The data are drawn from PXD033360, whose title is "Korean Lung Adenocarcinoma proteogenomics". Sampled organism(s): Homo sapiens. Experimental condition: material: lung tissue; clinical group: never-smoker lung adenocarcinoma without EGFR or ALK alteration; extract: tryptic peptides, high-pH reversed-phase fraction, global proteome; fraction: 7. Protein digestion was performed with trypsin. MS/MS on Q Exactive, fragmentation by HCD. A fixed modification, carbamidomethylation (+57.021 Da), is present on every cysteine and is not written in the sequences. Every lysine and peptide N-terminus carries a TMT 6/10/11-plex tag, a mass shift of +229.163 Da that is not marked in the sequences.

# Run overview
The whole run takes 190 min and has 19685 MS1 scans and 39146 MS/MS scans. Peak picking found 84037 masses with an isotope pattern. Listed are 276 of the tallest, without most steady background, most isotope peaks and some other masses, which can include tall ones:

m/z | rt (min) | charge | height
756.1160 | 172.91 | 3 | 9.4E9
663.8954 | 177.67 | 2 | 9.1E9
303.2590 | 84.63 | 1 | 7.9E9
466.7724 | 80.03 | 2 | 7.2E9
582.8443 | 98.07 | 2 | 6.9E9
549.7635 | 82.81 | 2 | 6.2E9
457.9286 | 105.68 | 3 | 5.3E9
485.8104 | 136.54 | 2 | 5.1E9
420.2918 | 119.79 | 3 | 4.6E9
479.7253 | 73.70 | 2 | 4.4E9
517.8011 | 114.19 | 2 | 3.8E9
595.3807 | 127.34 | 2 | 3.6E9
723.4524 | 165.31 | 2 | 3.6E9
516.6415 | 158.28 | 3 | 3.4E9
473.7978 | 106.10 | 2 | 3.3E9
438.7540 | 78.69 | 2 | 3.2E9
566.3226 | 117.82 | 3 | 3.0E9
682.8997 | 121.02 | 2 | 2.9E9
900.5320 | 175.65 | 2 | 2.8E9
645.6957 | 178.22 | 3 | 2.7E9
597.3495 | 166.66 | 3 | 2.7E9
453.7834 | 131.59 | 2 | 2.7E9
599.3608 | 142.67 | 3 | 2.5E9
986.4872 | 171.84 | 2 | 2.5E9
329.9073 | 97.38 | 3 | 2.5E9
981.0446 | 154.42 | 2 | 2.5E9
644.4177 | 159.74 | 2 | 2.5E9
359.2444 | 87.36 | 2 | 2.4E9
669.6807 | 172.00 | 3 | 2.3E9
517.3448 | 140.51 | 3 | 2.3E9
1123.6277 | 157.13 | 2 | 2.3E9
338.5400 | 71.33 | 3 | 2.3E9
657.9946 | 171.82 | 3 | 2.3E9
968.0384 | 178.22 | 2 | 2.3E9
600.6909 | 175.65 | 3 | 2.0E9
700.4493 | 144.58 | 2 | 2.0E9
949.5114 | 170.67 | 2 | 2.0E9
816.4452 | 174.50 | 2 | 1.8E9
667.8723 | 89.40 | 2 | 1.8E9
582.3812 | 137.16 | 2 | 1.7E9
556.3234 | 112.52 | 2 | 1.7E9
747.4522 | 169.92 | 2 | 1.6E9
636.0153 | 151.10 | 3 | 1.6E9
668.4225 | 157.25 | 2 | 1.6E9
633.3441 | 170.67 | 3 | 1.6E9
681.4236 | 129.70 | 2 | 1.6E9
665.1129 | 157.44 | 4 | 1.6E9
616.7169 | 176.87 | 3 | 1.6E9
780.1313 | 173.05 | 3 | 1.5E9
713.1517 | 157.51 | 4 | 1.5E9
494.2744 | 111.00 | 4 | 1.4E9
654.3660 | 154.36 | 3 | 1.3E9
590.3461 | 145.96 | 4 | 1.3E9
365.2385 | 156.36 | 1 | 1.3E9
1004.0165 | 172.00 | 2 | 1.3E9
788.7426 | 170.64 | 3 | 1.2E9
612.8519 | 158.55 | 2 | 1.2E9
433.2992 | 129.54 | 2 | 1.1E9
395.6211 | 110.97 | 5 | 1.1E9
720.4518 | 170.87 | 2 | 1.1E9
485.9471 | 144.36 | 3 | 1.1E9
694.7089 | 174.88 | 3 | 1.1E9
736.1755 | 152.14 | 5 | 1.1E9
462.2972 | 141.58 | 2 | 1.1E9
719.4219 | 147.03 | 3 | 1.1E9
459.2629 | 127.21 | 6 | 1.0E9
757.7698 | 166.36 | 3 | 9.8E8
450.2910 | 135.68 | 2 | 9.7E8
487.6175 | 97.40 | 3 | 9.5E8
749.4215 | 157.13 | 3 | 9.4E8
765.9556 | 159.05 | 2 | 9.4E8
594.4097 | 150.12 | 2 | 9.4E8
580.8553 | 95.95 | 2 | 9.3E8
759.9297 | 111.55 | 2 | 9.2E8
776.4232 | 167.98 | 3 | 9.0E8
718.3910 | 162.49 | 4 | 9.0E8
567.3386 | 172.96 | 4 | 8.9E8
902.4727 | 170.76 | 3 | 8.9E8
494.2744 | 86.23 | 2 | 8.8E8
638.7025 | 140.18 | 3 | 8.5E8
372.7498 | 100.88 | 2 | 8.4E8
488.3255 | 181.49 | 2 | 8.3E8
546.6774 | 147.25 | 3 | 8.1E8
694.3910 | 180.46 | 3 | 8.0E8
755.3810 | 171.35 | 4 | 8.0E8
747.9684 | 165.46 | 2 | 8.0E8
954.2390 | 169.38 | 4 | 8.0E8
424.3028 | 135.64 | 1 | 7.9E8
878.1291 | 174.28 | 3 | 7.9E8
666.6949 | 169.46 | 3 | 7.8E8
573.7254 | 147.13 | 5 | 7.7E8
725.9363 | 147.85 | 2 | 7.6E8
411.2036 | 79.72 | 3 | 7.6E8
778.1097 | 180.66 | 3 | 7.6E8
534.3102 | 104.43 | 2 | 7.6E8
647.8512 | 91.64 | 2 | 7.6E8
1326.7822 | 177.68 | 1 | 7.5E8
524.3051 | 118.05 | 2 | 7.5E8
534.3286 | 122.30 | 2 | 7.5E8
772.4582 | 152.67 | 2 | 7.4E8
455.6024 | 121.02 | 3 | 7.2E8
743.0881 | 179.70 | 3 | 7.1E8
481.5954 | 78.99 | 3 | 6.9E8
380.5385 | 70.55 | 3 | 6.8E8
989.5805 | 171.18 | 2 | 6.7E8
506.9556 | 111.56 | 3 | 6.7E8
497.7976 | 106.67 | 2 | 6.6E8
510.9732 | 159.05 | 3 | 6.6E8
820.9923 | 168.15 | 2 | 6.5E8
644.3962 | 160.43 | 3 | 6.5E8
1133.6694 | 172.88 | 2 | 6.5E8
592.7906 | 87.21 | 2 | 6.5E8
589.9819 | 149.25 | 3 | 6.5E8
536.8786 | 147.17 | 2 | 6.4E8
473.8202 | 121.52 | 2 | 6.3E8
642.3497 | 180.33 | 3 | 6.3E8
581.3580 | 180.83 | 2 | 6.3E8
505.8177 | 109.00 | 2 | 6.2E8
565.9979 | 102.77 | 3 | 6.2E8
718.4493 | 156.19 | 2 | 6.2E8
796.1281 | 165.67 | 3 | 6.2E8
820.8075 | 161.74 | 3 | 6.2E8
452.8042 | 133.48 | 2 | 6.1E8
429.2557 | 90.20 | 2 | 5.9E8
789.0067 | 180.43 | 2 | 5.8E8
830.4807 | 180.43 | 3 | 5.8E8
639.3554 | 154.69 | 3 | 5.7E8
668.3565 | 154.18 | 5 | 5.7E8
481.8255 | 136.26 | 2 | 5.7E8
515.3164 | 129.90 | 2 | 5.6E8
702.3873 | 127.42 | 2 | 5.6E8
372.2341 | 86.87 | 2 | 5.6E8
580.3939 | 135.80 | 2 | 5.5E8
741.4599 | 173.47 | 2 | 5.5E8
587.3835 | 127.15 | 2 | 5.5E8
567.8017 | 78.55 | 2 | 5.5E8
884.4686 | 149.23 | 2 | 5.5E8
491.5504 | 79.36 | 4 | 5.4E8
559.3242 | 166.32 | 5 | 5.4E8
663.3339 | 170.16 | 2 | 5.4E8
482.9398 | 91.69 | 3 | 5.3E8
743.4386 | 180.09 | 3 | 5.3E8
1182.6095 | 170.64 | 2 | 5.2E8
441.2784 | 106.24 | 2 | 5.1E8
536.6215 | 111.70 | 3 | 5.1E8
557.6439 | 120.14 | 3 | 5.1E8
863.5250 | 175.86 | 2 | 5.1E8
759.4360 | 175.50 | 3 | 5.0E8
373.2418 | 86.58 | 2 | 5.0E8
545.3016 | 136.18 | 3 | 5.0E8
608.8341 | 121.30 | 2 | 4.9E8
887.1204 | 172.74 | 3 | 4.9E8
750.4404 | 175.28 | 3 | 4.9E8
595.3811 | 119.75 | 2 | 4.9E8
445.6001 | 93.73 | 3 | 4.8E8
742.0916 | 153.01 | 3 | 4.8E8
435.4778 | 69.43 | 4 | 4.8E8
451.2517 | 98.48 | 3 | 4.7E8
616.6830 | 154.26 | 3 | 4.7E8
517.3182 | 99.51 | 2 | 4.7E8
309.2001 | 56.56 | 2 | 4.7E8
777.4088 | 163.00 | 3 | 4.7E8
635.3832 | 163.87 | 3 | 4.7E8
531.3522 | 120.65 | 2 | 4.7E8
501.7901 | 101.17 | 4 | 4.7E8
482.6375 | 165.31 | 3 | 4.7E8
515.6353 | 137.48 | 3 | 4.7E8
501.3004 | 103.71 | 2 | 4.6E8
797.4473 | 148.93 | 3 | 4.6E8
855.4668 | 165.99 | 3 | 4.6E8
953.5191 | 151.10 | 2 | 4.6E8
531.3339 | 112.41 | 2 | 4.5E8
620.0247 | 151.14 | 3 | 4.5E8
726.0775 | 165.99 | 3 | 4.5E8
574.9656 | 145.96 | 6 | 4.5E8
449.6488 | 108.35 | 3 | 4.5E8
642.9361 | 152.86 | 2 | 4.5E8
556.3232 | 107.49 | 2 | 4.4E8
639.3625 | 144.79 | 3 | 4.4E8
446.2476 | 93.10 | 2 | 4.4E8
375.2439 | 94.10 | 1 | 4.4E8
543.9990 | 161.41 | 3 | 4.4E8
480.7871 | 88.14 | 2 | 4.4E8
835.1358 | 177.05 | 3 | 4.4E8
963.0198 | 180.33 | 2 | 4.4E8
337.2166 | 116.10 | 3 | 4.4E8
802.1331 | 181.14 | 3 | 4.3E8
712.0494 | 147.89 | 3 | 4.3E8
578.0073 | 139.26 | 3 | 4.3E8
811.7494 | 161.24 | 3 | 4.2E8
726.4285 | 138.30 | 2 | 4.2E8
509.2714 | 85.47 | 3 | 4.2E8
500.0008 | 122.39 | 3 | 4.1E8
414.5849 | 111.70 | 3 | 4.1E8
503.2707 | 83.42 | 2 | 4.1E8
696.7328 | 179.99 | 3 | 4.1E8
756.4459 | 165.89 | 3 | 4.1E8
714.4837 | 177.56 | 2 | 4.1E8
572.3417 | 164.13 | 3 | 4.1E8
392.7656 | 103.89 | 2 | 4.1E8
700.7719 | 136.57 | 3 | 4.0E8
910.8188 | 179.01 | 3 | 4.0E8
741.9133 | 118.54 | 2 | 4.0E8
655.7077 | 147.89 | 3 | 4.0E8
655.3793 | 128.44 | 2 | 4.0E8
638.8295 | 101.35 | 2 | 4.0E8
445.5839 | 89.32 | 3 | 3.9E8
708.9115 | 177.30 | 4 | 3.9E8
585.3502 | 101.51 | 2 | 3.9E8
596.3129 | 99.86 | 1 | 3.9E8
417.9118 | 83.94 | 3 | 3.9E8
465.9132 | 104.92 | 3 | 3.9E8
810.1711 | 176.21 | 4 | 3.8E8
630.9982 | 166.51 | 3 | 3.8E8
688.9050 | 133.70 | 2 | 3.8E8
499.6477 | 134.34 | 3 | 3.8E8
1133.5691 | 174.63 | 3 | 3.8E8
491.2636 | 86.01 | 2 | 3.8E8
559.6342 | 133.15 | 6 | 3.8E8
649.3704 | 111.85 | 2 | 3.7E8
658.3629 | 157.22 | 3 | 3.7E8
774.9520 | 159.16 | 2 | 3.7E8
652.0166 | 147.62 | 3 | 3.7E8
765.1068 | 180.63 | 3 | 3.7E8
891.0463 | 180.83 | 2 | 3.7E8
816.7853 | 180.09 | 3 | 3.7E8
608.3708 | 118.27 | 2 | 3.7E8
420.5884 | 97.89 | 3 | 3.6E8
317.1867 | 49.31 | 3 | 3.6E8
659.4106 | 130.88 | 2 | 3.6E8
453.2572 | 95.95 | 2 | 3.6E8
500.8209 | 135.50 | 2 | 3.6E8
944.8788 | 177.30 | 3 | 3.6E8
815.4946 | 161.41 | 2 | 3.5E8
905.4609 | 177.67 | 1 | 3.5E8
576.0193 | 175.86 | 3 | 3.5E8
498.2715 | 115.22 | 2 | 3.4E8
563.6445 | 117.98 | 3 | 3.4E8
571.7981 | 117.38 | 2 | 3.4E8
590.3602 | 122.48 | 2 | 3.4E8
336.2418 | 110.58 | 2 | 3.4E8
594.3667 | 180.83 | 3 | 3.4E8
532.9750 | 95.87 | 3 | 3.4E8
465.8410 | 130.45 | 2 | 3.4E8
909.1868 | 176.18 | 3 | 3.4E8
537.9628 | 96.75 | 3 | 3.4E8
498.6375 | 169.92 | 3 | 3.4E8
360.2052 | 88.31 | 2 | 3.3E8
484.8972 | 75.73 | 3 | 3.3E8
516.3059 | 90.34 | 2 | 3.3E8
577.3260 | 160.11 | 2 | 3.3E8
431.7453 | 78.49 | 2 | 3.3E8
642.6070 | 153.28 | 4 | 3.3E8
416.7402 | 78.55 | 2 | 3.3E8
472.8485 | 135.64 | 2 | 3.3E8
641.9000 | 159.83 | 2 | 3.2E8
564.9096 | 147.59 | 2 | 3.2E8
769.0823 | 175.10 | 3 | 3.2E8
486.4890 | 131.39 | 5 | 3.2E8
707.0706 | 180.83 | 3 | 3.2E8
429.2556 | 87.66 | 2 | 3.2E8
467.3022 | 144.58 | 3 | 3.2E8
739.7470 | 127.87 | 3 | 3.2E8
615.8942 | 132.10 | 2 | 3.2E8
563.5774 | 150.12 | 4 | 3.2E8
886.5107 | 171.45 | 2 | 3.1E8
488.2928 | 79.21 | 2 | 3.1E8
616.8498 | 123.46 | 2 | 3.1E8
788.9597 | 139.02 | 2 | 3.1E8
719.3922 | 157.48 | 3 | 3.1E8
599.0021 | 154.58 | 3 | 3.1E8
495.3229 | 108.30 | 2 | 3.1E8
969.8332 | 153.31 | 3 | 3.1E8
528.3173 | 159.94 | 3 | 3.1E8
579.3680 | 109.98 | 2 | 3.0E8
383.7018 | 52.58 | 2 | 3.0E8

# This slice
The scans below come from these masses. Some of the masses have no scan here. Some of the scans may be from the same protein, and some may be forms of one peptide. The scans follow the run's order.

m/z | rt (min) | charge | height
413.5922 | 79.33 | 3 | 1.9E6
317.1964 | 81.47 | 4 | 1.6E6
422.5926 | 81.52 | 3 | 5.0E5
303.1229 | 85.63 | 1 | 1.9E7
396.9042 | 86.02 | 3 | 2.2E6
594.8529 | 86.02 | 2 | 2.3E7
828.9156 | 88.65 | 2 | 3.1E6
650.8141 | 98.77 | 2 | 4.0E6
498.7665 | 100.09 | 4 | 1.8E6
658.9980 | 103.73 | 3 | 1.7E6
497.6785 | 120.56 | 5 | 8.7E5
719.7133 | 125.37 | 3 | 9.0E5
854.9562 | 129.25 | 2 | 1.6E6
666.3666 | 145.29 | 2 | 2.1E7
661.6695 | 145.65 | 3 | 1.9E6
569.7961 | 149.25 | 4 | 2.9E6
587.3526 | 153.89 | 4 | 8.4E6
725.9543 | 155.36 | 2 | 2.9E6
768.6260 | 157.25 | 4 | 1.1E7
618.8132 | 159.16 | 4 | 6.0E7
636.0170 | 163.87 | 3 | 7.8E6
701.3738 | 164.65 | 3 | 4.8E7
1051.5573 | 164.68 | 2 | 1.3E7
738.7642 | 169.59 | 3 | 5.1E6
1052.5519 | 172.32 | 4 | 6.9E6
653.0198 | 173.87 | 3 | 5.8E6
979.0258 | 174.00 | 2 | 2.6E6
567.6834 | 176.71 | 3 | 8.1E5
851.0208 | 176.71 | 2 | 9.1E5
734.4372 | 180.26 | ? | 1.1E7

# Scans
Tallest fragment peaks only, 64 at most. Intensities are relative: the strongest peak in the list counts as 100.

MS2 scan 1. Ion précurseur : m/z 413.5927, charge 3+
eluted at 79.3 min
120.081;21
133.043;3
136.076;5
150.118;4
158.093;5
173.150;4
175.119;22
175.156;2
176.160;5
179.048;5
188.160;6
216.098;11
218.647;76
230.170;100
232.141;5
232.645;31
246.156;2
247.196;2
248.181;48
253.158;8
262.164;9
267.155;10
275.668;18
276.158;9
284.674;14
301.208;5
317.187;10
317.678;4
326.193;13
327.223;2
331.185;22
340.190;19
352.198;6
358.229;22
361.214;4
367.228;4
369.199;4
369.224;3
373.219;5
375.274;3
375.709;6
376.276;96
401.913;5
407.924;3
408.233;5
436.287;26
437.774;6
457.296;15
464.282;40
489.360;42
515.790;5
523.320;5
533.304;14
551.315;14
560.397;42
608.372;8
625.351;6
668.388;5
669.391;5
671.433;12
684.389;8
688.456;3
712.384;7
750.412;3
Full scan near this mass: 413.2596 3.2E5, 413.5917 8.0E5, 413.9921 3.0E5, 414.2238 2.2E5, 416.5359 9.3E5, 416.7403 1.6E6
Ion assignments: no assignments
Plausible peptides: no reliable match

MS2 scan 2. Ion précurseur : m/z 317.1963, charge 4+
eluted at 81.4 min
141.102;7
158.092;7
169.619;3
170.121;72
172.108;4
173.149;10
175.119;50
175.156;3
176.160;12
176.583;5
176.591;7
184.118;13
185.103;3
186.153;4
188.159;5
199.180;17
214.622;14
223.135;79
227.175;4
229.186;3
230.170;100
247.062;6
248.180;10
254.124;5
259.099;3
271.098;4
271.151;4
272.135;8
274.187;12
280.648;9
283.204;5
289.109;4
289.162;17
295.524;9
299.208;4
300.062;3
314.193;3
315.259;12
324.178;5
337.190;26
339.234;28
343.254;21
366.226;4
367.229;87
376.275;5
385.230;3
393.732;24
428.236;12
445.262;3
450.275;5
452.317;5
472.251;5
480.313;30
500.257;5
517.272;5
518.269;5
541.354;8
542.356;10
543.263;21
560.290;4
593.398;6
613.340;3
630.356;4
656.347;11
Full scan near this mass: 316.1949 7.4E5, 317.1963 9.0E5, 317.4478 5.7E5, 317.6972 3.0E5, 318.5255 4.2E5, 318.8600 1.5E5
Ion assignments:
175.119  y1 +R
445.262  y3 +NR
223.135  y3++
560.290  y4 +D
280.648  y4++
337.190  y5++ +I
393.732  y6++ +I
450.275  y7++ +L
367.229  b1 +H
184.118  b1++
480.313  b2 +L
593.398  b3 +I
158.092  y1-NH3
314.193  y2-NH3
428.236  y3-NH3
214.622  y3-NH3++
543.263  y4-NH3
272.135  y4-NH3++
656.347  y5-NH3
339.234  a1
452.317  a2
199.180  internal LI-CO
227.175  internal LI
271.151  internal NR
230.170  tag ion
Plausible peptides: {"HLIIDNRR": "very strong, 99%"}
Protein: 5'-AMP-activated protein kinase catalytic subunit alpha-1 (PRKAA1, Q13131) (or a close relative)

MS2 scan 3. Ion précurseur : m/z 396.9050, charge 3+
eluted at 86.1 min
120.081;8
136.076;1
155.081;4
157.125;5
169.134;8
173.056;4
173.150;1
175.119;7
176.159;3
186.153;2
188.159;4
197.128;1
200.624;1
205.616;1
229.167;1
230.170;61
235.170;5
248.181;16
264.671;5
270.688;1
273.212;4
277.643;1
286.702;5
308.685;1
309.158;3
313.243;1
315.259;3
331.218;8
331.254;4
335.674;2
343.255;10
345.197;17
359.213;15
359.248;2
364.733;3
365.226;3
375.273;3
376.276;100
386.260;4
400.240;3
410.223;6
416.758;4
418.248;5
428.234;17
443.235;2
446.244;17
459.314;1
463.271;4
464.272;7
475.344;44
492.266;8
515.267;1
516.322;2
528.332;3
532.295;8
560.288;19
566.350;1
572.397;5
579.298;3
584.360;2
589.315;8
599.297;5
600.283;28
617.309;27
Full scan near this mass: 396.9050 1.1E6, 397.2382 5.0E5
Ion assignments:
376.276  y1 +K
475.344  y2 +V
572.397  y3 +P
286.702  y3++
359.213  b1 +E
446.244  b2 +S
560.288  b3 +N
617.309  b4 +G
359.248  y1-NH3
428.234  b2-H2O
599.297  b4-H2O
600.283  b4-NH3
331.218  a1
418.248  a2
532.295  a3
589.315  a4
155.081  internal GP
169.134  internal PV-CO
197.128  internal PV
230.170  tag ion
Plausible peptides: {"ESNGPVK": "very strong, 99%"}
Protein: Superoxide dismutase [Cu-Zn] (SOD1, P00441)

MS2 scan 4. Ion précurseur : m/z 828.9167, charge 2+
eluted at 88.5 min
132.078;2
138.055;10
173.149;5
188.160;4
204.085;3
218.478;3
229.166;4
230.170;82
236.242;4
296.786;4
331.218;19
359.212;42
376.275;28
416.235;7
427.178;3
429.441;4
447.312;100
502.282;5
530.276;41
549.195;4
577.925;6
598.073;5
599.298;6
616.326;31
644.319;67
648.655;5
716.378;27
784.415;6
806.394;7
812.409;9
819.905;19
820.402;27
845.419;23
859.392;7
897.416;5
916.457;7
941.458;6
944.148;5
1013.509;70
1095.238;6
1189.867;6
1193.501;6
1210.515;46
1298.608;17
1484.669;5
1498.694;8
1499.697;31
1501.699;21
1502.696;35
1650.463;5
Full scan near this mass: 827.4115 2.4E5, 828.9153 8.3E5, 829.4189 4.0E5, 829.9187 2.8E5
Ion assignments:
376.275  y1 +K
447.312  y2 +A
716.378  y5 +N(-nh3)GD
845.419  y6 +E
916.457  y7 +A
1013.509  y8 +P
1298.608  y11 +GNN
359.212  b1 +E
416.235  b2 +G
530.276  b3 +N
644.319  b4 +N
812.409  b6 +PA
941.458  b7 +E
1210.515  b10 +N(-nh3)GD
331.218  a1
502.282  a3
616.326  a4
784.415  a6
819.905  precursor-H2O++
820.402  precursor-NH3++
230.170  tag ion
Plausible peptides: {"EGNNPAEN(-nh3)GDAK": "moderate, 70%", "anything else": "very weak, 30%"}
Protein: Non-histone chromosomal protein HMG-17 (HMGN2, P05204), if the peptide is right

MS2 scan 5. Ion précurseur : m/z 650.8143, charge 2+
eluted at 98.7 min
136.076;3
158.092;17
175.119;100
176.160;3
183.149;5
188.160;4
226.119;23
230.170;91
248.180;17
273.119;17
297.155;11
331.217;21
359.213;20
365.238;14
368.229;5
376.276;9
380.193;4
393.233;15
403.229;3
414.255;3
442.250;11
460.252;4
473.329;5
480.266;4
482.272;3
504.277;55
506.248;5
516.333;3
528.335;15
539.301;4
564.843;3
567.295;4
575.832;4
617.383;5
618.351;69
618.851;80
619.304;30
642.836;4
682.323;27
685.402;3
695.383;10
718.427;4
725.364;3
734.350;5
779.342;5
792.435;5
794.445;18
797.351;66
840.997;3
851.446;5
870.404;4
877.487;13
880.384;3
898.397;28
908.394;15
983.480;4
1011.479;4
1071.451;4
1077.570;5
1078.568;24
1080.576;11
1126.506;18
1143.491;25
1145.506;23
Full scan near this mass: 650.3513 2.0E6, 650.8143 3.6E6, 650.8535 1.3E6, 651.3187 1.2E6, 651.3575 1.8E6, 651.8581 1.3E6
Ion assignments:
175.119  y1 +R
403.229  y3 +LD
504.277  y4 +T
619.304  y5 +D
908.394  y8 +SSD
393.233  b1 +Y
480.266  b2 +S
567.295  b3 +S
682.323  b4 +D
797.351  b5 +D
898.397  b6 +T
1011.479  b7 +L
1126.506  b8 +D
158.092  y1-NH3
273.119  y2-NH3
779.342  b5-H2O
880.384  b6-H2O
365.238  a1
539.301  a3
870.404  a6
983.480  a7
136.076  Y immonium
230.170  tag ion
Plausible peptides: {"YSSDDTLDR": "very strong, 99%"}
Protein: Sciellin (SCEL, O95171)

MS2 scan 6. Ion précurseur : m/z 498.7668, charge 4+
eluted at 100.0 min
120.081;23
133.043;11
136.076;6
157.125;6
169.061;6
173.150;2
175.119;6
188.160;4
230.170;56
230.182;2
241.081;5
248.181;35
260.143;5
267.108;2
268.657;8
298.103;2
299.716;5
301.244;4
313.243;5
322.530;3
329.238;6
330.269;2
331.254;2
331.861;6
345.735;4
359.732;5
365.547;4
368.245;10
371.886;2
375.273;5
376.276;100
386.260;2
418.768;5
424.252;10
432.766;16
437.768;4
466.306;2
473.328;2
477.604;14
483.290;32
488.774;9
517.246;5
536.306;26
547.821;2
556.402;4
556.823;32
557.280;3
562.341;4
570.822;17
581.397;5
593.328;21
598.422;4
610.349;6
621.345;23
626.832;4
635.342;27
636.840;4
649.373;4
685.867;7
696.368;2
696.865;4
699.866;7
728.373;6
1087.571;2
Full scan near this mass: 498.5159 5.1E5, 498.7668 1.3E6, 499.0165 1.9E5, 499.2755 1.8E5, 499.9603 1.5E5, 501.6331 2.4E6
Ion assignments:
376.276  y1 +K
536.306  y2 +C
268.657  y2++
593.328  y3 +G
517.246  y10+++
329.238  b1 +V
598.422  b3 +LR
299.716  b3++
368.245  b4++ +H
432.766  b5++ +E
331.861  b6+++ +E
570.822  b7++ +F
635.342  b8++ +E
699.866  b9++ +E
728.373  b10++ +G
260.143  y2-NH3++
581.397  b3-NH3
359.732  b4-NH3++
424.252  b5-NH3++
488.774  b6-NH3++
626.832  b8-NH3++
301.244  a1
267.108  internal HE
120.081  F immonium
133.043  C(cam) immonium
230.170  tag ion
Plausible peptides: {"VLRHEEFEEGCK selected as M+1": "very strong, 99%"}
Protein: Isoform 2 of Glyoxalase domain-containing protein 4 (GLOD4, Q9HC38-2) (or a close relative)

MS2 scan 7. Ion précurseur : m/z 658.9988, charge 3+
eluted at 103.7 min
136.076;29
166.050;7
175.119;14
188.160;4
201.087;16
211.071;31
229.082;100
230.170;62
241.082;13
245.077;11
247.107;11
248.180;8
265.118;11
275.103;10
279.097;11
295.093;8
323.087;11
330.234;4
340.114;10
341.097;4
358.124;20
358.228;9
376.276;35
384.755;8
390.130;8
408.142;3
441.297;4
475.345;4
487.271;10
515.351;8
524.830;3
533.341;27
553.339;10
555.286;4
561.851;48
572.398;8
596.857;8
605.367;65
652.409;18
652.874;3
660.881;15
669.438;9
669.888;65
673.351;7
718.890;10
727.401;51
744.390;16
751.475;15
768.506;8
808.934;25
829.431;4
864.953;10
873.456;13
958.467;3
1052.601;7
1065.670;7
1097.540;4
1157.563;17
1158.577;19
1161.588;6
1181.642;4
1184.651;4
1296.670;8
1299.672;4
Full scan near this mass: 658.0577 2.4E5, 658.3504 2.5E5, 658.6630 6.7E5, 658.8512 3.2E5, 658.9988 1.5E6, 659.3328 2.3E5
Ion assignments: no assignments
Plausible peptides: no peptide assigned

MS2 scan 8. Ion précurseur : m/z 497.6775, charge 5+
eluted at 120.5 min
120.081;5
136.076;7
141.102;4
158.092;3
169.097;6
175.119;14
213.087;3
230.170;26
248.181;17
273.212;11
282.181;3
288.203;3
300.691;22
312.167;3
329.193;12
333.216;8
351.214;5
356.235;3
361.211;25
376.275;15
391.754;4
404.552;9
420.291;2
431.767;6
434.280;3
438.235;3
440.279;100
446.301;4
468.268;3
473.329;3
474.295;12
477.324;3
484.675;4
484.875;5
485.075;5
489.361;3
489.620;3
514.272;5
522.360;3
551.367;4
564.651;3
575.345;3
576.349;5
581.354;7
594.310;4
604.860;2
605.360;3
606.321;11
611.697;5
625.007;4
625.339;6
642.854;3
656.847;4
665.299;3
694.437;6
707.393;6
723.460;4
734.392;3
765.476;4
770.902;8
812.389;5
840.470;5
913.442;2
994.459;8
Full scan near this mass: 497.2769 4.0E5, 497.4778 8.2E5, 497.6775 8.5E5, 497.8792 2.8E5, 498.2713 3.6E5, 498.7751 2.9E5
Ion assignments:
175.119  y1 +R
329.193  y3 +PG
356.235  y6++ +LLR
391.754  y7++ +A
440.279  y8++ +P
604.860  y11++ +TLD
361.211  b1 +M
474.295  b2 +I
158.092  y1-NH3
312.167  y3-NH3
468.268  y4-NH3
581.354  y5-NH3
694.437  y6-NH3
765.476  y7-NH3
431.767  y8-NH3++
333.216  a1
446.301  a2
484.675  precursor-CH4SO^5
141.102  internal PA-CO
169.097  internal PA
213.087  internal PD
282.181  internal PAL
551.367  internal PALLR
230.170  tag ion
484.875  precursor-CH4SO^5 M+1
485.075  precursor-CH4SO^5 M+2
605.360  y11++ M+1
Plausible peptides: {"MIM(ox)ATNRPDTLDPALLRPGR selected as M+1": "moderate, 80%", "MIMATNRP(ox)DTLDPALLRPGR selected as M+1": "very weak, 5%"}
The site of the modification is ambiguous.
Protein: 26S proteasome regulatory subunit 10B (PSMC6, P62333)

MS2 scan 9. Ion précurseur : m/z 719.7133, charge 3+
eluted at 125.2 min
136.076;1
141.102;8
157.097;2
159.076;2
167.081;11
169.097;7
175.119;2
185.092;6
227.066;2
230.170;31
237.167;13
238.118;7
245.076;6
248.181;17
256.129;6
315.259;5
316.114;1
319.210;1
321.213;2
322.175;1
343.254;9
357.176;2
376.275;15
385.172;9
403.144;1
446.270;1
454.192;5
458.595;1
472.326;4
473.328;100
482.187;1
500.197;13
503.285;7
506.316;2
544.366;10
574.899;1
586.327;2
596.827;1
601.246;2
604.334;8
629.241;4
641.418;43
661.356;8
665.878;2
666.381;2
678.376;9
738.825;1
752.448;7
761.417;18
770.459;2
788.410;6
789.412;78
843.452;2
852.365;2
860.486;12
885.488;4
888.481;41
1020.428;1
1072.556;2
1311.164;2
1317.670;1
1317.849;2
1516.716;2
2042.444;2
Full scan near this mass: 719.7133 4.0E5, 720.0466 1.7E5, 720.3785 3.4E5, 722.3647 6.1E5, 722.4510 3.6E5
Ion assignments:
376.275  y1 +K
473.328  y2 +P
237.167  y2++
544.366  y3 +A
641.418  y4 +P
321.213  y4++
770.459  y5 +E
885.488  y6 +D
343.254  b1 +I
503.285  b2 +C
604.334  b3 +T
661.356  b4 +G
789.412  b5 +Q
888.481  b6 +V
1072.556  b8 +PS
1516.716  b12
752.448  y5-H2O
586.327  b3-H2O
315.259  a1
761.417  a5
860.486  a6
141.102  internal PA-CO
157.097  internal PS-CO
159.076  internal TG
167.081  internal PS-H2O
169.097  internal PA
185.092  internal PS
227.066  internal ED-H2O
238.118  internal PSA-H2O
245.076  internal ED
256.129  internal PSA
316.114  internal AED
385.172  internal PSAE
403.144  internal SAED
500.197  internal PSAED
629.241  internal PSAEDE
230.170  tag ion
Plausible peptides: {"ICTGQVPSAEDEPAPK": "very strong, 99%"}
Protein: Death-inducer obliterator 1 (DIDO1, Q9BTC0)

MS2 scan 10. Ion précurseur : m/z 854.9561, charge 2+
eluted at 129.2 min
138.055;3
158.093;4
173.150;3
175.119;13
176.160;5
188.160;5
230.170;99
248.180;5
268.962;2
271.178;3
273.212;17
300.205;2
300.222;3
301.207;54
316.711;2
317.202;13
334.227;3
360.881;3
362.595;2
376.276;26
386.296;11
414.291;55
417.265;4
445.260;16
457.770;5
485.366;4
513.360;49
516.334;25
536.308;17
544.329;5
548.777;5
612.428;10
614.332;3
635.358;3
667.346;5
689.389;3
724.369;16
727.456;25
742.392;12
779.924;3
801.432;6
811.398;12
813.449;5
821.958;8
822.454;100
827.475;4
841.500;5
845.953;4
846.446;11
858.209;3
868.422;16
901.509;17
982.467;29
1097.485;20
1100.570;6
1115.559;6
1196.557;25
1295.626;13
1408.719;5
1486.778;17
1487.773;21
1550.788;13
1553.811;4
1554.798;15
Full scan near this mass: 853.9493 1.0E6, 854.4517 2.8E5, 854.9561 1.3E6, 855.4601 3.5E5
Ion assignments:
376.276  y1 +K
536.308  y2 +C
667.346  y3 +M
724.369  y4 +G
811.398  y5 +S
868.422  y6 +G
982.467  y7 +N
1097.485  y8 +D
1196.557  y9 +V
1295.626  y10 +V
1408.719  y11 +L
301.207  b1 +A
414.291  b2 +L
513.360  b3 +V
612.428  b4 +V
727.456  b5 +D
841.500  b6 +N
273.212  a1
386.296  a2
485.366  a3
845.953  precursor-H2O++
846.446  precursor-NH3++
230.170  tag ion
Plausible peptides: {"ALVVDNGSGMCK": "very strong, 99%"}
Protein: Actin, cytoplasmic 1 (ACTB, P60709) (or a close relative)

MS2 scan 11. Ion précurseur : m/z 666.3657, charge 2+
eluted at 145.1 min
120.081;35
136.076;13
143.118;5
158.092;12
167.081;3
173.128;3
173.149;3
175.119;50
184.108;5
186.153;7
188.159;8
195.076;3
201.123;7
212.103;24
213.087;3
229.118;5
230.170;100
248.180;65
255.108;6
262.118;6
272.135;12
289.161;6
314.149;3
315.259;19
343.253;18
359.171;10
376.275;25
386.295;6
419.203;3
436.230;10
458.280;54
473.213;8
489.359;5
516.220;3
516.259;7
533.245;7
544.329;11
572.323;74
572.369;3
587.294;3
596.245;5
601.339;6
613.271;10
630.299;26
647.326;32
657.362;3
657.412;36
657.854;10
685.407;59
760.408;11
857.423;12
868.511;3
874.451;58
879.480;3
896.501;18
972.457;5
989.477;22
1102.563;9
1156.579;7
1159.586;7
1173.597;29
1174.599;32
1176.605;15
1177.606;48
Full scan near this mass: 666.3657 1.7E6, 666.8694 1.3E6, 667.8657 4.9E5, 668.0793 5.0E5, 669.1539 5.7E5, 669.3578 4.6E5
Ion assignments:
175.119  y1 +R
289.161  y2 +N
436.230  y3 +F
647.326  y5 +PN
760.408  y6 +L
874.451  y7 +N
989.477  y8 +D
343.253  b1 +L
458.280  b2 +D
572.323  b3 +N
685.407  b4 +L
896.501  b6 +PN
158.092  y1-NH3
272.135  y2-NH3
419.203  y3-NH3
533.245  y4-NH3
630.299  y5-NH3
857.423  y7-NH3
972.457  y8-NH3
879.480  b6-NH3
315.259  a1
544.329  a3
657.412  a4
868.511  a6
657.362  precursor-H2O++
657.854  precursor-NH3++
184.108  internal PN-CO
212.103  internal PN
262.118  internal NF
359.171  internal PNF
473.213  internal PNFN
120.081  F immonium
230.170  tag ion
Plausible peptides: {"LDNLPNFNR": "very strong, 99%"}
Protein: Eukaryotic peptide chain release factor GTP-binding subunit ERF3B (GSPT2, Q8IYD1) (or a close relative)

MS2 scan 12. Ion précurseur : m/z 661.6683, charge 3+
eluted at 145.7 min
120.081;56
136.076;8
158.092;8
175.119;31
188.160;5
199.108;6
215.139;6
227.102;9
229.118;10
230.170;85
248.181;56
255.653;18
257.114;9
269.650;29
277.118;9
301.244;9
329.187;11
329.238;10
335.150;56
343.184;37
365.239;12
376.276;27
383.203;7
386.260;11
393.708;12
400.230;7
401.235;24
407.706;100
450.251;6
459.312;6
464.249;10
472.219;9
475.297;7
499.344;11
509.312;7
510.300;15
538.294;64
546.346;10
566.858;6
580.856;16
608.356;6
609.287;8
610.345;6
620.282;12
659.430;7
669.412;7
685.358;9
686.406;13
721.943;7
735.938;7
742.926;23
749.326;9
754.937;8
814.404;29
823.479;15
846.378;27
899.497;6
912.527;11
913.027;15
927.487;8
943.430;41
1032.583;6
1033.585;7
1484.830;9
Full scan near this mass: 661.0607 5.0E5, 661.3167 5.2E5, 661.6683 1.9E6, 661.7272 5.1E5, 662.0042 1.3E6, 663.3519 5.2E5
Ion assignments:
175.119  y1 +R
335.150  y2 +C
620.282  y5 +LGD
749.326  y6 +E
846.378  y7 +P
943.430  y8 +P
472.219  y8++
401.235  b2 +GN
538.294  b3 +H
269.650  b3++
685.358  b4 +F
343.184  b4++
814.404  b5 +E
407.706  b5++
927.487  b6 +I
464.249  b6++
158.092  y1-NH3
510.300  a3
899.497  a6
199.108  internal PE-CO
227.102  internal PE
277.118  internal FE
609.287  internal PPELGD
120.081  F immonium
230.170  tag ion
Plausible peptides: {"GNHFEILPPELGDCR": "very strong, 99%"}
Protein: Volume-regulated anion channel subunit LRRC8C (LRRC8C, Q8TDW0)

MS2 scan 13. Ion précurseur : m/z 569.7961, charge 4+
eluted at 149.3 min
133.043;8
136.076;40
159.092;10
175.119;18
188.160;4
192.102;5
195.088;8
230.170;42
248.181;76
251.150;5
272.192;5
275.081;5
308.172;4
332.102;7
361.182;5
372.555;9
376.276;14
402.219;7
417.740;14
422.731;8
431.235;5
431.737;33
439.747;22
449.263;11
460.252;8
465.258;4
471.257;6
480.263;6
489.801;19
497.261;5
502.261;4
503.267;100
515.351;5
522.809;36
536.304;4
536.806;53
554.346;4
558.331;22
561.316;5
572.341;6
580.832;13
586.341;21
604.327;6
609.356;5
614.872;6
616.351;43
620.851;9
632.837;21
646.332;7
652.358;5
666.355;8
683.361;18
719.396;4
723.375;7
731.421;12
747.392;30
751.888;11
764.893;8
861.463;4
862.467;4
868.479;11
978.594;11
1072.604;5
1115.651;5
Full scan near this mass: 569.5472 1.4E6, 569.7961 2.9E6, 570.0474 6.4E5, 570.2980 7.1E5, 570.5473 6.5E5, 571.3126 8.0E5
Ion assignments:
376.276  y1 +K
439.747  y4++ +CWR
497.261  y5++ +D
604.327  y7++ +TL
632.837  y8++ +G
683.361  y9++ +T
764.893  y10++ +Y
503.267  b3 +GTD
616.351  b4 +I
747.392  b5 +M
515.351  y2-NH3
861.463  y4-NH3
431.235  y4-NH3++
719.396  a5
133.043  C(cam) immonium
136.076  Y immonium
159.092  W immonium
230.170  tag ion
431.737  y4-NH3++ M+1
862.467  y4-NH3 M+1
Plausible peptides: {"GTDIMYTGTLDCWRK selected as M+1": "very strong, 99%"}
Protein: ADP/ATP translocase 2 (SLC25A5, P05141)

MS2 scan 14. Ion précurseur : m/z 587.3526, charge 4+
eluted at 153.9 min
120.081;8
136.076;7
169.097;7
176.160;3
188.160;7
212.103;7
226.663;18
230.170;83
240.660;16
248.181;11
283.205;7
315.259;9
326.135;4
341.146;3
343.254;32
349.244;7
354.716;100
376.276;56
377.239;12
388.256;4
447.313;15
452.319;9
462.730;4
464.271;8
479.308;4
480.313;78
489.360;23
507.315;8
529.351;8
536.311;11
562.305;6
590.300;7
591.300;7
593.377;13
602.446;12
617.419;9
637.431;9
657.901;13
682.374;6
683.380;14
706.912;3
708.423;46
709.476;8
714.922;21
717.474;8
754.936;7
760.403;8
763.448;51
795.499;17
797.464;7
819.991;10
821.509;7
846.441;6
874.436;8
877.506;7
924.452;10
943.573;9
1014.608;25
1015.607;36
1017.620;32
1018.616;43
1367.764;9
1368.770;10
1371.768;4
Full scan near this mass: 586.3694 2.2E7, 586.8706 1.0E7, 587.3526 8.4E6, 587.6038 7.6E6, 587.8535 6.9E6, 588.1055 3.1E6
Ion assignments:
376.276  y1 +K
489.360  y2 +L
602.446  y3 +I
717.474  y4 +D
529.351  y7++ +ARL
593.377  y8++ +Q
657.901  y9++ +E
714.922  y10++ +N
763.448  y11++ +P
819.991  y12++ +L
877.506  y13++ +D
343.254  b1 +I
480.313  b2 +H
240.660  b2++
708.423  b4 +ID
354.716  b4++
821.509  b5 +L
754.936  y11-NH3++
315.259  a1
452.319  a2
212.103  internal PN
341.146  internal PNE
230.170  tag ion
Plausible peptides: {"IHIDLPNEQARLDILK": "very strong, 99%"}
Protein: 26S proteasome regulatory subunit 10B (PSMC6, P62333)

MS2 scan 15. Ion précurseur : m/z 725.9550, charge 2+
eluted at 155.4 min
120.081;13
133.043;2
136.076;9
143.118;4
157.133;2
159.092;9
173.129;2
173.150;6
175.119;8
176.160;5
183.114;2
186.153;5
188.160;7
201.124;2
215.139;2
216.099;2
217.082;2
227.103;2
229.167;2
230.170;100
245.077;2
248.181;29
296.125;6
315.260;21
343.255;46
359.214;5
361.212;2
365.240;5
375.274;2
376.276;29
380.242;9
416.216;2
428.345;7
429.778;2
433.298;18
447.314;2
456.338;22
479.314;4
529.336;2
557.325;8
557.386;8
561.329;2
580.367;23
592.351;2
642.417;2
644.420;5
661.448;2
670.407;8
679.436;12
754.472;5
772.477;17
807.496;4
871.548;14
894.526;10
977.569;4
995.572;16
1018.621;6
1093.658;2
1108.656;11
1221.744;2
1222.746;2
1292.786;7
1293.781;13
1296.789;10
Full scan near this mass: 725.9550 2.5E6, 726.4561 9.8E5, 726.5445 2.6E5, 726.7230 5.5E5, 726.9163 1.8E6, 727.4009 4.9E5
Ion assignments:
376.276  y1 +K
433.298  y2 +G
580.367  y3 +F
679.436  y4 +V
807.496  y5 +Q
894.526  y6 +S
995.572  y7 +T
1108.656  y8 +I
343.255  b1 +L
456.338  b2 +I
557.386  b3 +T
644.420  b4 +S
772.477  b5 +Q
871.548  b6 +V
1018.621  b7 +F
977.569  y7-H2O
754.472  b5-H2O
315.260  a1
428.345  a2
215.139  internal IT
216.099  internal SQ
416.216  internal TSQV
120.081  F immonium
230.170  tag ion
Plausible peptides: {"LITSQVFGK": "very strong, 99%"}
Protein: E3 ubiquitin-protein ligase MYCBP2 (MYCBP2, O75592)

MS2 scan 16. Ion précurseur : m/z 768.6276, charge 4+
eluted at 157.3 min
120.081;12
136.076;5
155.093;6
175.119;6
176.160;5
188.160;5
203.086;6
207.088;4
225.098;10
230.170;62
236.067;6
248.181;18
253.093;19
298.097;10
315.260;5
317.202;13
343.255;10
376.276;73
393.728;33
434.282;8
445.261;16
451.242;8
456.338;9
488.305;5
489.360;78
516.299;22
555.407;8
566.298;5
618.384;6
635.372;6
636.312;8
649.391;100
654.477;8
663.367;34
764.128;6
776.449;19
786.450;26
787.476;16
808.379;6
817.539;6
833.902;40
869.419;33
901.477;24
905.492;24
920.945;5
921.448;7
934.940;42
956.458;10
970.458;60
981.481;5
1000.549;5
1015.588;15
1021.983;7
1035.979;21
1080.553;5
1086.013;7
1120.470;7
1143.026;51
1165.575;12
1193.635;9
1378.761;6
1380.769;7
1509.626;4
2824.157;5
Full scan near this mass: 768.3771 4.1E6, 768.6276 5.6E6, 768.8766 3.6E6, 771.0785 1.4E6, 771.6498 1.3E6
Ion assignments:
376.276  y1 +K
489.360  y2 +L
649.391  y3 +C
786.450  y4 +H
393.728  y4++
901.477  y5 +D
451.242  y5++
1000.549  y6 +V
566.298  y7++ +M
317.202  b1 +S
445.261  b2 +Q
516.299  b3 +A
663.367  b4 +F
776.449  b5 +I
905.492  b6 +E
1165.575  b8 +ME
833.902  b12++
869.419  b13++ +A
934.940  b14++ +M
970.458  b15++ +A
1035.979  b16++ +M
1143.026  b18++ +VD
488.305  a3
635.372  a4
764.128  precursor-NH3++++
203.086  internal AM
225.098  internal DH-CO
253.093  internal DH
298.097  internal HC
120.081  F immonium
230.170  tag ion
Plausible peptides: {"SQAFIEMETREDAMAMVDHCLK selected as M+1": "very strong, 99%"}
Protein: Matrin-3 (MATR3, P43243)

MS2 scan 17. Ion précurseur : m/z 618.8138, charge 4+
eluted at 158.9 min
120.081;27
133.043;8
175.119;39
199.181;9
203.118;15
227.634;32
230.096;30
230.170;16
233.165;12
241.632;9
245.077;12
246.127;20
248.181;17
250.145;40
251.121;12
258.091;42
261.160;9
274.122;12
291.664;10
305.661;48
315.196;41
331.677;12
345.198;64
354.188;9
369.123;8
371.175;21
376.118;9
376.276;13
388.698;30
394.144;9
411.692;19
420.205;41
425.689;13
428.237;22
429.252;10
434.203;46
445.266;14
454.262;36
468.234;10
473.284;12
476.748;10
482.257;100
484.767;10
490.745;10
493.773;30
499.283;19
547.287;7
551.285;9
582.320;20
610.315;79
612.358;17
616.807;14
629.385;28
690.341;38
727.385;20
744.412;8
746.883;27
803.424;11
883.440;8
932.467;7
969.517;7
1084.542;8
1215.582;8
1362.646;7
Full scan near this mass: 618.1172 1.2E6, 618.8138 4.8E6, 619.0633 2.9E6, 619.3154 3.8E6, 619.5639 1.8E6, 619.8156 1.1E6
Ion assignments:
175.119  y1 +R
445.266  y4 +GGR
629.385  y6 +AI
315.196  y6++
744.412  y7 +D
429.252  y8++ +I
493.773  y9++ +E
551.285  y10++ +D
616.807  y11++ +M
690.341  y12++ +F
746.883  y13++ +I
803.424  y14++ +I
883.440  y15++ +C
345.198  b1 +D
482.257  b2 +H
241.632  b2++
610.315  b3 +Q
305.661  b3++
354.188  b4++ +P
434.203  b5++ +C
490.745  b6++ +I
547.287  b7++ +I
428.237  y4-NH3
612.358  y6-NH3
727.385  y7-NH3
969.517  y9-NH3
484.767  y9-H2O++
1084.542  y10-NH3
1215.582  y11-NH3
1362.646  y12-NH3
425.689  b5-NH3++
454.262  a2
582.320  a3
230.096  internal PC-CO
233.165  internal IF-CO
245.077  internal DE
246.127  internal CI-CO
258.091  internal PC
261.160  internal IF
274.122  internal CI
371.175  internal PCI
376.118  internal MDE
394.144  internal FMD
120.081  F immonium
133.043  C(cam) immonium
230.170  tag ion
Plausible peptides: {"DHQPCIIFMDEIDAIGGRR": "very strong, 99%"}
Protein: 26S proteasome regulatory subunit 10B (PSMC6, P62333)

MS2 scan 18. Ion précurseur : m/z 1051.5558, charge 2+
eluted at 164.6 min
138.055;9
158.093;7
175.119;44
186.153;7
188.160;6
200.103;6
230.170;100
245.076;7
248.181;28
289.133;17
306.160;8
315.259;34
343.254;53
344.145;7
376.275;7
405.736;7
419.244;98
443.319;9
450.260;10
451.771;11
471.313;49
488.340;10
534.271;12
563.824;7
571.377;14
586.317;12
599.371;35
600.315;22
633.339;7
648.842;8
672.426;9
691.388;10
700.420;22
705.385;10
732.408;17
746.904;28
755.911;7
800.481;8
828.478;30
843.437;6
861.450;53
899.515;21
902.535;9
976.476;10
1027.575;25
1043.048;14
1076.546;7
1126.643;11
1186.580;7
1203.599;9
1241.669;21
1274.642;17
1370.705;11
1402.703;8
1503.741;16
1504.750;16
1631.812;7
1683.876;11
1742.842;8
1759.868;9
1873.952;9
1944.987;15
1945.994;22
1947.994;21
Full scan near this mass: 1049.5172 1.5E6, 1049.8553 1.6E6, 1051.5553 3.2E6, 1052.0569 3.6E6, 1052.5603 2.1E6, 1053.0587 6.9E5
Ion assignments:
175.119  y1 +R
306.160  y2 +M
419.244  y3 +I
534.271  y4 +D
633.339  y5 +V
732.408  y6 +V
861.450  y7 +E
976.476  y8 +D
1203.599  y10 +QV
1274.642  y11 +A
1402.703  y12 +Q
1503.741  y13 +T
1631.812  y14 +Q
1759.868  y15 +Q
343.254  b1 +L
471.313  b2 +Q
599.371  b3 +Q
700.420  b4 +T
828.478  b5 +Q
899.515  b6 +A
1027.575  b7 +Q
1126.643  b8 +V
1241.669  b9 +D
1370.705  b10 +E
1683.876  b13 +VVD
158.093  y1-NH3
289.133  y2-NH3
843.437  y7-H2O
1186.580  y10-NH3
1742.842  y15-NH3
315.259  a1
443.319  a2
571.377  a3
672.426  a4
800.481  a5
1043.048  precursor-NH3++
200.103  internal QA
245.076  internal DE
344.145  internal VDE
230.170  tag ion
1504.750  y13 M+1
Plausible peptides: {"LQQTQAQVDEVVDIMR": "very strong, 99%"}
Protein: Vesicle-associated membrane protein 2 (VAMP2, P63027)

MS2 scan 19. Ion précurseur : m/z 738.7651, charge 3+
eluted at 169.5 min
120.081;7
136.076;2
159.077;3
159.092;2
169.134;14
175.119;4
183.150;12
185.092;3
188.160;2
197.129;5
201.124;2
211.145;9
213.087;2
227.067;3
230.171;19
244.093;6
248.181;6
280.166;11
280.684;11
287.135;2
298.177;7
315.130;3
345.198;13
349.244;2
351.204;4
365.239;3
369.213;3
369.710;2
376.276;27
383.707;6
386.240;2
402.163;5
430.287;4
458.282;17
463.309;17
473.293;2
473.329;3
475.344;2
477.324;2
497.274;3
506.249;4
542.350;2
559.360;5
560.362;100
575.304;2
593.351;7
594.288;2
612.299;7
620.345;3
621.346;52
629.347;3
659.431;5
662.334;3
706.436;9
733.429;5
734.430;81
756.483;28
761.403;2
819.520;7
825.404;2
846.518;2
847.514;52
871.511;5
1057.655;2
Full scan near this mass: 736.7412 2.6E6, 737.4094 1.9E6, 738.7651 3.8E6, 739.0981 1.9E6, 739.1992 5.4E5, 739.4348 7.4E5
Ion assignments:
376.276  y1 +K
463.309  y2 +S
560.362  y3 +P
280.684  y3++
659.431  y4 +V
756.483  y5 +P
871.511  y6 +D
345.198  b1 +D
458.282  b2 +L
621.346  b3 +Y
734.430  b4 +L
847.514  b5 +I
1057.655  b7 +PL
542.350  y3-H2O
430.287  a2
593.351  a3
706.436  a4
819.520  a5
159.077  internal SA
169.134  internal PV-CO
183.150  internal IP-CO
185.092  internal PS
197.129  internal PV
201.124  internal LS
211.145  internal IP
213.087  internal DP
244.093  internal QD
280.166  internal PLS-H2O
287.135  internal SAQ
298.177  internal PLS
315.130  internal AQD
369.213  internal PLSA
402.163  internal SAQD
497.274  internal PLSAQ
612.299  internal PLSAQD
136.076  Y immonium
230.171  tag ion
Plausible peptides: {"DLYLIPLSAQDPVPSK": "very strong, 99%"}
Protein: Death-inducer obliterator 1 (DIDO1, Q9BTC0)

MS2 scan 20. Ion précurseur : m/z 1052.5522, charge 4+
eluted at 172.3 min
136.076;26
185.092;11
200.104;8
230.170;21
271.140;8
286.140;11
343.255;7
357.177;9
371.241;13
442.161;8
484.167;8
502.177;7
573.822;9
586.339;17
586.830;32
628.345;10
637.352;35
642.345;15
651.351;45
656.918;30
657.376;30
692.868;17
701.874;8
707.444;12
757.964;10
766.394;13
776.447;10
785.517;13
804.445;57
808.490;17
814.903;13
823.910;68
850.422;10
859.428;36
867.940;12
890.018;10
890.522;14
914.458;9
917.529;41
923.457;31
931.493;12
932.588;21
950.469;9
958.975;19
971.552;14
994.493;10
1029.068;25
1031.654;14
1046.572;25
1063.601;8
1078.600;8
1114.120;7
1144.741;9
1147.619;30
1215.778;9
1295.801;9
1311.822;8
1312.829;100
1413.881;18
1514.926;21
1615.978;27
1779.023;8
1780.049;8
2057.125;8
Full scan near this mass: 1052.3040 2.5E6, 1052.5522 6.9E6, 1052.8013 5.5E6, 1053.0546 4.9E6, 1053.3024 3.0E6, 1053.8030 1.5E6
Ion assignments:
371.241  y3 +PVR
785.517  y5 +GK
932.588  y6 +F
1031.654  y7 +V
1144.741  y8 +L
1215.778  y9 +A
1312.829  y10 +P
656.918  y10++
1413.881  y11 +T
707.444  y11++
1514.926  y12 +T
757.964  y12++
1615.978  y13 +T
808.490  y13++
1779.023  y14 +Y
890.018  y14++
971.552  y15++ +Y
2057.125  y16 +D
1029.068  y16++
1078.600  y17++ +V
1114.120  y18++ +A
343.255  b1 +I
586.339  b3 +NE
657.376  b4 +A
804.445  b5 +F
917.529  b6 +I
1046.572  b7 +E
1295.801  y10-NH3
776.447  a5
200.104  internal AQ
271.140  internal AQA
286.140  internal AVD
357.177  internal AAVD
442.161  internal DYY
136.076  Y immonium
230.170  tag ion
890.522  y14++ M+1
Plausible peptides: {"INEAFIEM(ox)ATTEDAQAAVDYYTTTPALVFGKPVR": "very strong, 99%"}
Protein: Matrin-3 (MATR3, P43243)

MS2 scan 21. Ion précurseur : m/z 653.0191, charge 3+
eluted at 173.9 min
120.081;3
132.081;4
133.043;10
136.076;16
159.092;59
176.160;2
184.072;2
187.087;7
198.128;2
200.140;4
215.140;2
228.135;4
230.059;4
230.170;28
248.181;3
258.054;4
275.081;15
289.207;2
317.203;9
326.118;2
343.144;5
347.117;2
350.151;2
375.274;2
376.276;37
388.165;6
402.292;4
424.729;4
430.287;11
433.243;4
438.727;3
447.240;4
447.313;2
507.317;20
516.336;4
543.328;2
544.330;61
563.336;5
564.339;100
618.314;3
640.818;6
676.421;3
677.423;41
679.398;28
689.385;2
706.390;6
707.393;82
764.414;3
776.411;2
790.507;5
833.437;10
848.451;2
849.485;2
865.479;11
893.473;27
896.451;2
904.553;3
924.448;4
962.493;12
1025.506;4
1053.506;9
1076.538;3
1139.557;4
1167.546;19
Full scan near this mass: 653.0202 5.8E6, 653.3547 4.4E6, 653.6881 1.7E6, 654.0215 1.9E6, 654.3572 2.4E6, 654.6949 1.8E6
Ion assignments:
376.276  y1 +K
507.317  y2 +M
564.339  y3 +G
677.423  y4 +L
790.507  y5 +L
904.553  y6 +N
317.203  b1 +S
430.287  b2 +L
544.330  b3 +N
707.393  b4 +Y
893.473  b5 +W
1053.506  b6 +C
1167.546  b7 +N
689.385  b4-H2O
289.207  a1
402.292  a2
516.336  a3
679.398  a4
865.479  a5
1025.506  a6
1139.557  a7
200.140  internal LN-CO
228.135  internal LN
275.081  internal CN
347.117  internal WC
350.151  internal YW
388.165  internal CNL
133.043  C(cam) immonium
136.076  Y immonium
159.092  W immonium
230.170  tag ion
Plausible peptides: {"SLNYWCNLLGMK": "very strong, 99%"}
Protein: Isoform 2 of Glyoxalase domain-containing protein 4 (GLOD4, Q9HC38-2) (or a close relative)

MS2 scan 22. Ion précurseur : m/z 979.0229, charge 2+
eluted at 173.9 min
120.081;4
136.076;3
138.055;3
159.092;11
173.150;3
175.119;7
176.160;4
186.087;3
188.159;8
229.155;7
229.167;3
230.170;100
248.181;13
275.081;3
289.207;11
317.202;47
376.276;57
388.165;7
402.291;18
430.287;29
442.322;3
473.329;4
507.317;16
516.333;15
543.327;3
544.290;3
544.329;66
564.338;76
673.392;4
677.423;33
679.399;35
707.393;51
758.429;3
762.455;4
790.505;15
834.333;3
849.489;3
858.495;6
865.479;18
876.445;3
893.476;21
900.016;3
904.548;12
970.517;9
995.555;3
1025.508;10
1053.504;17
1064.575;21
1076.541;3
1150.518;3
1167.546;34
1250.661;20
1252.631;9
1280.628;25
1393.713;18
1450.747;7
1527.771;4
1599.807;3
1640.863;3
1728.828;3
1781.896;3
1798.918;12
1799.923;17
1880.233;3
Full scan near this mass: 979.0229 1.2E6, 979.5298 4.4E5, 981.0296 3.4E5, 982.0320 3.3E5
Same neutral mass as scan 21, at another charge and at about the same time. Shared peaks include that scan's b6, b7, y1, y2, y3, y4, y5 and y6.
Ion assignments:
376.276  y1 +K
507.317  y2 +M
564.338  y3 +G
677.423  y4 +L
790.505  y5 +L
904.548  y6 +N
1064.575  y7 +C
1250.661  y8 +W
1527.771  y10 +NY
1640.863  y11 +L
317.202  b1 +S
430.287  b2 +L
544.329  b3 +N
707.393  b4 +Y
893.476  b5 +W
1053.504  b6 +C
1167.546  b7 +N
1280.628  b8 +L
1393.713  b9 +L
1450.747  b10 +G
876.445  b5-NH3
1150.518  b7-NH3
289.207  a1
402.291  a2
516.333  a3
679.399  a4
865.479  a5
1025.508  a6
1252.631  a8
970.517  precursor-NH3++
275.081  internal CN
388.165  internal CNL
136.076  Y immonium
159.092  W immonium
230.170  tag ion
Plausible peptides: {"SLNYWCNLLGMK": "very strong, 99%"}
Protein: Isoform 2 of Glyoxalase domain-containing protein 4 (GLOD4, Q9HC38-2) (or a close relative)

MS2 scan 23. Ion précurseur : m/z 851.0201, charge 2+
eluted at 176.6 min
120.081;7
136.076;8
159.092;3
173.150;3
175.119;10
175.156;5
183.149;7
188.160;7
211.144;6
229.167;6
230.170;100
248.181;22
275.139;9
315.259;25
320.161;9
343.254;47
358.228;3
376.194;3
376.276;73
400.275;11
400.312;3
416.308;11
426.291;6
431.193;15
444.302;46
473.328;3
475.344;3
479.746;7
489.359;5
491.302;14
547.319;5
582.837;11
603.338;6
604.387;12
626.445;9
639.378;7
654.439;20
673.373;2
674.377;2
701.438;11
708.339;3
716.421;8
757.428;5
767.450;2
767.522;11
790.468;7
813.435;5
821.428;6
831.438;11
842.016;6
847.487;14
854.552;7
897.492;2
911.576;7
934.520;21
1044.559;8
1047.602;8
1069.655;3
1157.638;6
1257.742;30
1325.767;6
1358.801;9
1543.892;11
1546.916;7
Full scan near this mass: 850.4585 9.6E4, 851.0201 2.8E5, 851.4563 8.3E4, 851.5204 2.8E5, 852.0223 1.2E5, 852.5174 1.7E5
Ion assignments:
376.276  y1 +K
491.302  y2 +D
604.387  y3 +L
790.468  y4 +W
847.487  y5 +G
934.520  y6 +S
1047.602  y7 +L
1257.742  y9 +PL
343.254  b1 +L
444.302  b2 +T
654.439  b4 +PL
767.522  b5 +L
854.552  b6 +S
911.576  b7 +G
1325.767  b10 +WLD
426.291  b2-H2O
315.259  a1
416.308  a2
626.445  a4
842.016  precursor-H2O++
183.149  internal PL-CO
211.144  internal PL
159.092  W immonium
230.170  tag ion
Plausible peptides: {"LTPLLSGWLDK": "very strong, 99%"}
Protein: Arf-GAP with Rho-GAP domain, ANK repeat and PH domain-containing protein 3 (ARAP3, Q8WWN8)

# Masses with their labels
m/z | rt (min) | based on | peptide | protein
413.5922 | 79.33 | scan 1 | not assigned | -
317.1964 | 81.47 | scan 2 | HLIIDNRR | PRKAA1 (or a close relative)
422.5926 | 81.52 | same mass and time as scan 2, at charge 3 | HLIIDNRR | PRKAA1 (or a close relative)
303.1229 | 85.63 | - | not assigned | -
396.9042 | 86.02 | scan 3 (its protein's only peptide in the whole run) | ESNGPVK | SOD1 (rests on one peptide)
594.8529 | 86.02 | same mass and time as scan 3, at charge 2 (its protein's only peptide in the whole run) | ESNGPVK | SOD1 (rests on one peptide)
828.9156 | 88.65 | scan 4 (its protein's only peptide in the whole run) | EGNNPAEN(-nh3)GDAK (uncertain) | HMGN2, if the peptide is right (rests on one peptide)
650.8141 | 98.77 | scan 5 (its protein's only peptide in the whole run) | YSSDDTLDR | SCEL (rests on one peptide)
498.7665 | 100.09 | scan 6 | VLRHEEFEEGCK selected as M+1 | GLOD4 (or a close relative)
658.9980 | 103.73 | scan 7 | not assigned | -
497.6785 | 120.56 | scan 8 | MIM(ox)ATNRPDTLDPALLRPGR selected as M+1 (site uncertain) | PSMC6
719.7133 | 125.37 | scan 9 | ICTGQVPSAEDEPAPK | DIDO1
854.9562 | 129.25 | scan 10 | ALVVDNGSGMCK | ACTB (or a close relative)
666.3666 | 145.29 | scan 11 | LDNLPNFNR | GSPT2 (or a close relative)
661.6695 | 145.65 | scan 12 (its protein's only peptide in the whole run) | GNHFEILPPELGDCR | LRRC8C (rests on one peptide)
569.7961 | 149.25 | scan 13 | GTDIMYTGTLDCWRK selected as M+1 | SLC25A5
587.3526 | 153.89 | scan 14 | IHIDLPNEQARLDILK | PSMC6
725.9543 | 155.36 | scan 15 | LITSQVFGK | MYCBP2
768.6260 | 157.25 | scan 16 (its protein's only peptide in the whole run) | SQAFIEMETREDAMAMVDHCLK selected as M+1 | MATR3 (rests on one peptide)
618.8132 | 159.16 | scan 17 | DHQPCIIFMDEIDAIGGRR | PSMC6
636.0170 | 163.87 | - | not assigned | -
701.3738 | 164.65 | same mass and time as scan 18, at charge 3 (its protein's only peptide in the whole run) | LQQTQAQVDEVVDIMR | VAMP2 (rests on one peptide)
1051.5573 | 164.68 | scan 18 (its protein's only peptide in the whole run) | LQQTQAQVDEVVDIMR | VAMP2 (rests on one peptide)
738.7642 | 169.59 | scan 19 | DLYLIPLSAQDPVPSK | DIDO1
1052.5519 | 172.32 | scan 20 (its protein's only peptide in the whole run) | INEAFIEM(ox)ATTEDAQAAVDYYTTTPALVFGKPVR | MATR3 (rests on one peptide)
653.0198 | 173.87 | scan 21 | SLNYWCNLLGMK | GLOD4 (or a close relative)
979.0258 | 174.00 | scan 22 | SLNYWCNLLGMK | GLOD4 (or a close relative)
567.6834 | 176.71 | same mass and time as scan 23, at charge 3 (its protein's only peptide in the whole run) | LTPLLSGWLDK | ARAP3 (rests on one peptide)
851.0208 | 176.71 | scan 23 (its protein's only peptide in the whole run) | LTPLLSGWLDK | ARAP3 (rests on one peptide)
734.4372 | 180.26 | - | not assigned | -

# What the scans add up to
- Scans 6, 21 and 22: 2 peptides of Isoform 2 of Glyoxalase domain-containing protein 4 (GLOD4, Q9HC38-2). These scans cover residues 31-42 and 151-162 of its 298 residues. Each could also come from a close relative.
- Scans 8, 14 and 17: 3 peptides of 26S proteasome regulatory subunit 10B (PSMC6, P62333). These scans cover residues 224-242, 275-294 and 299-314 of its 389 residues.
- Scans 9 and 19: 2 peptides of Death-inducer obliterator 1 (DIDO1, Q9BTC0). These scans cover residues 855-870 and 1158-1173 of its 2240 residues.
- Scans 16 and 20: 2 peptides of Matrin-3 (MATR3, P43243). These scans cover residues 434-467 and 533-554 of its 847 residues.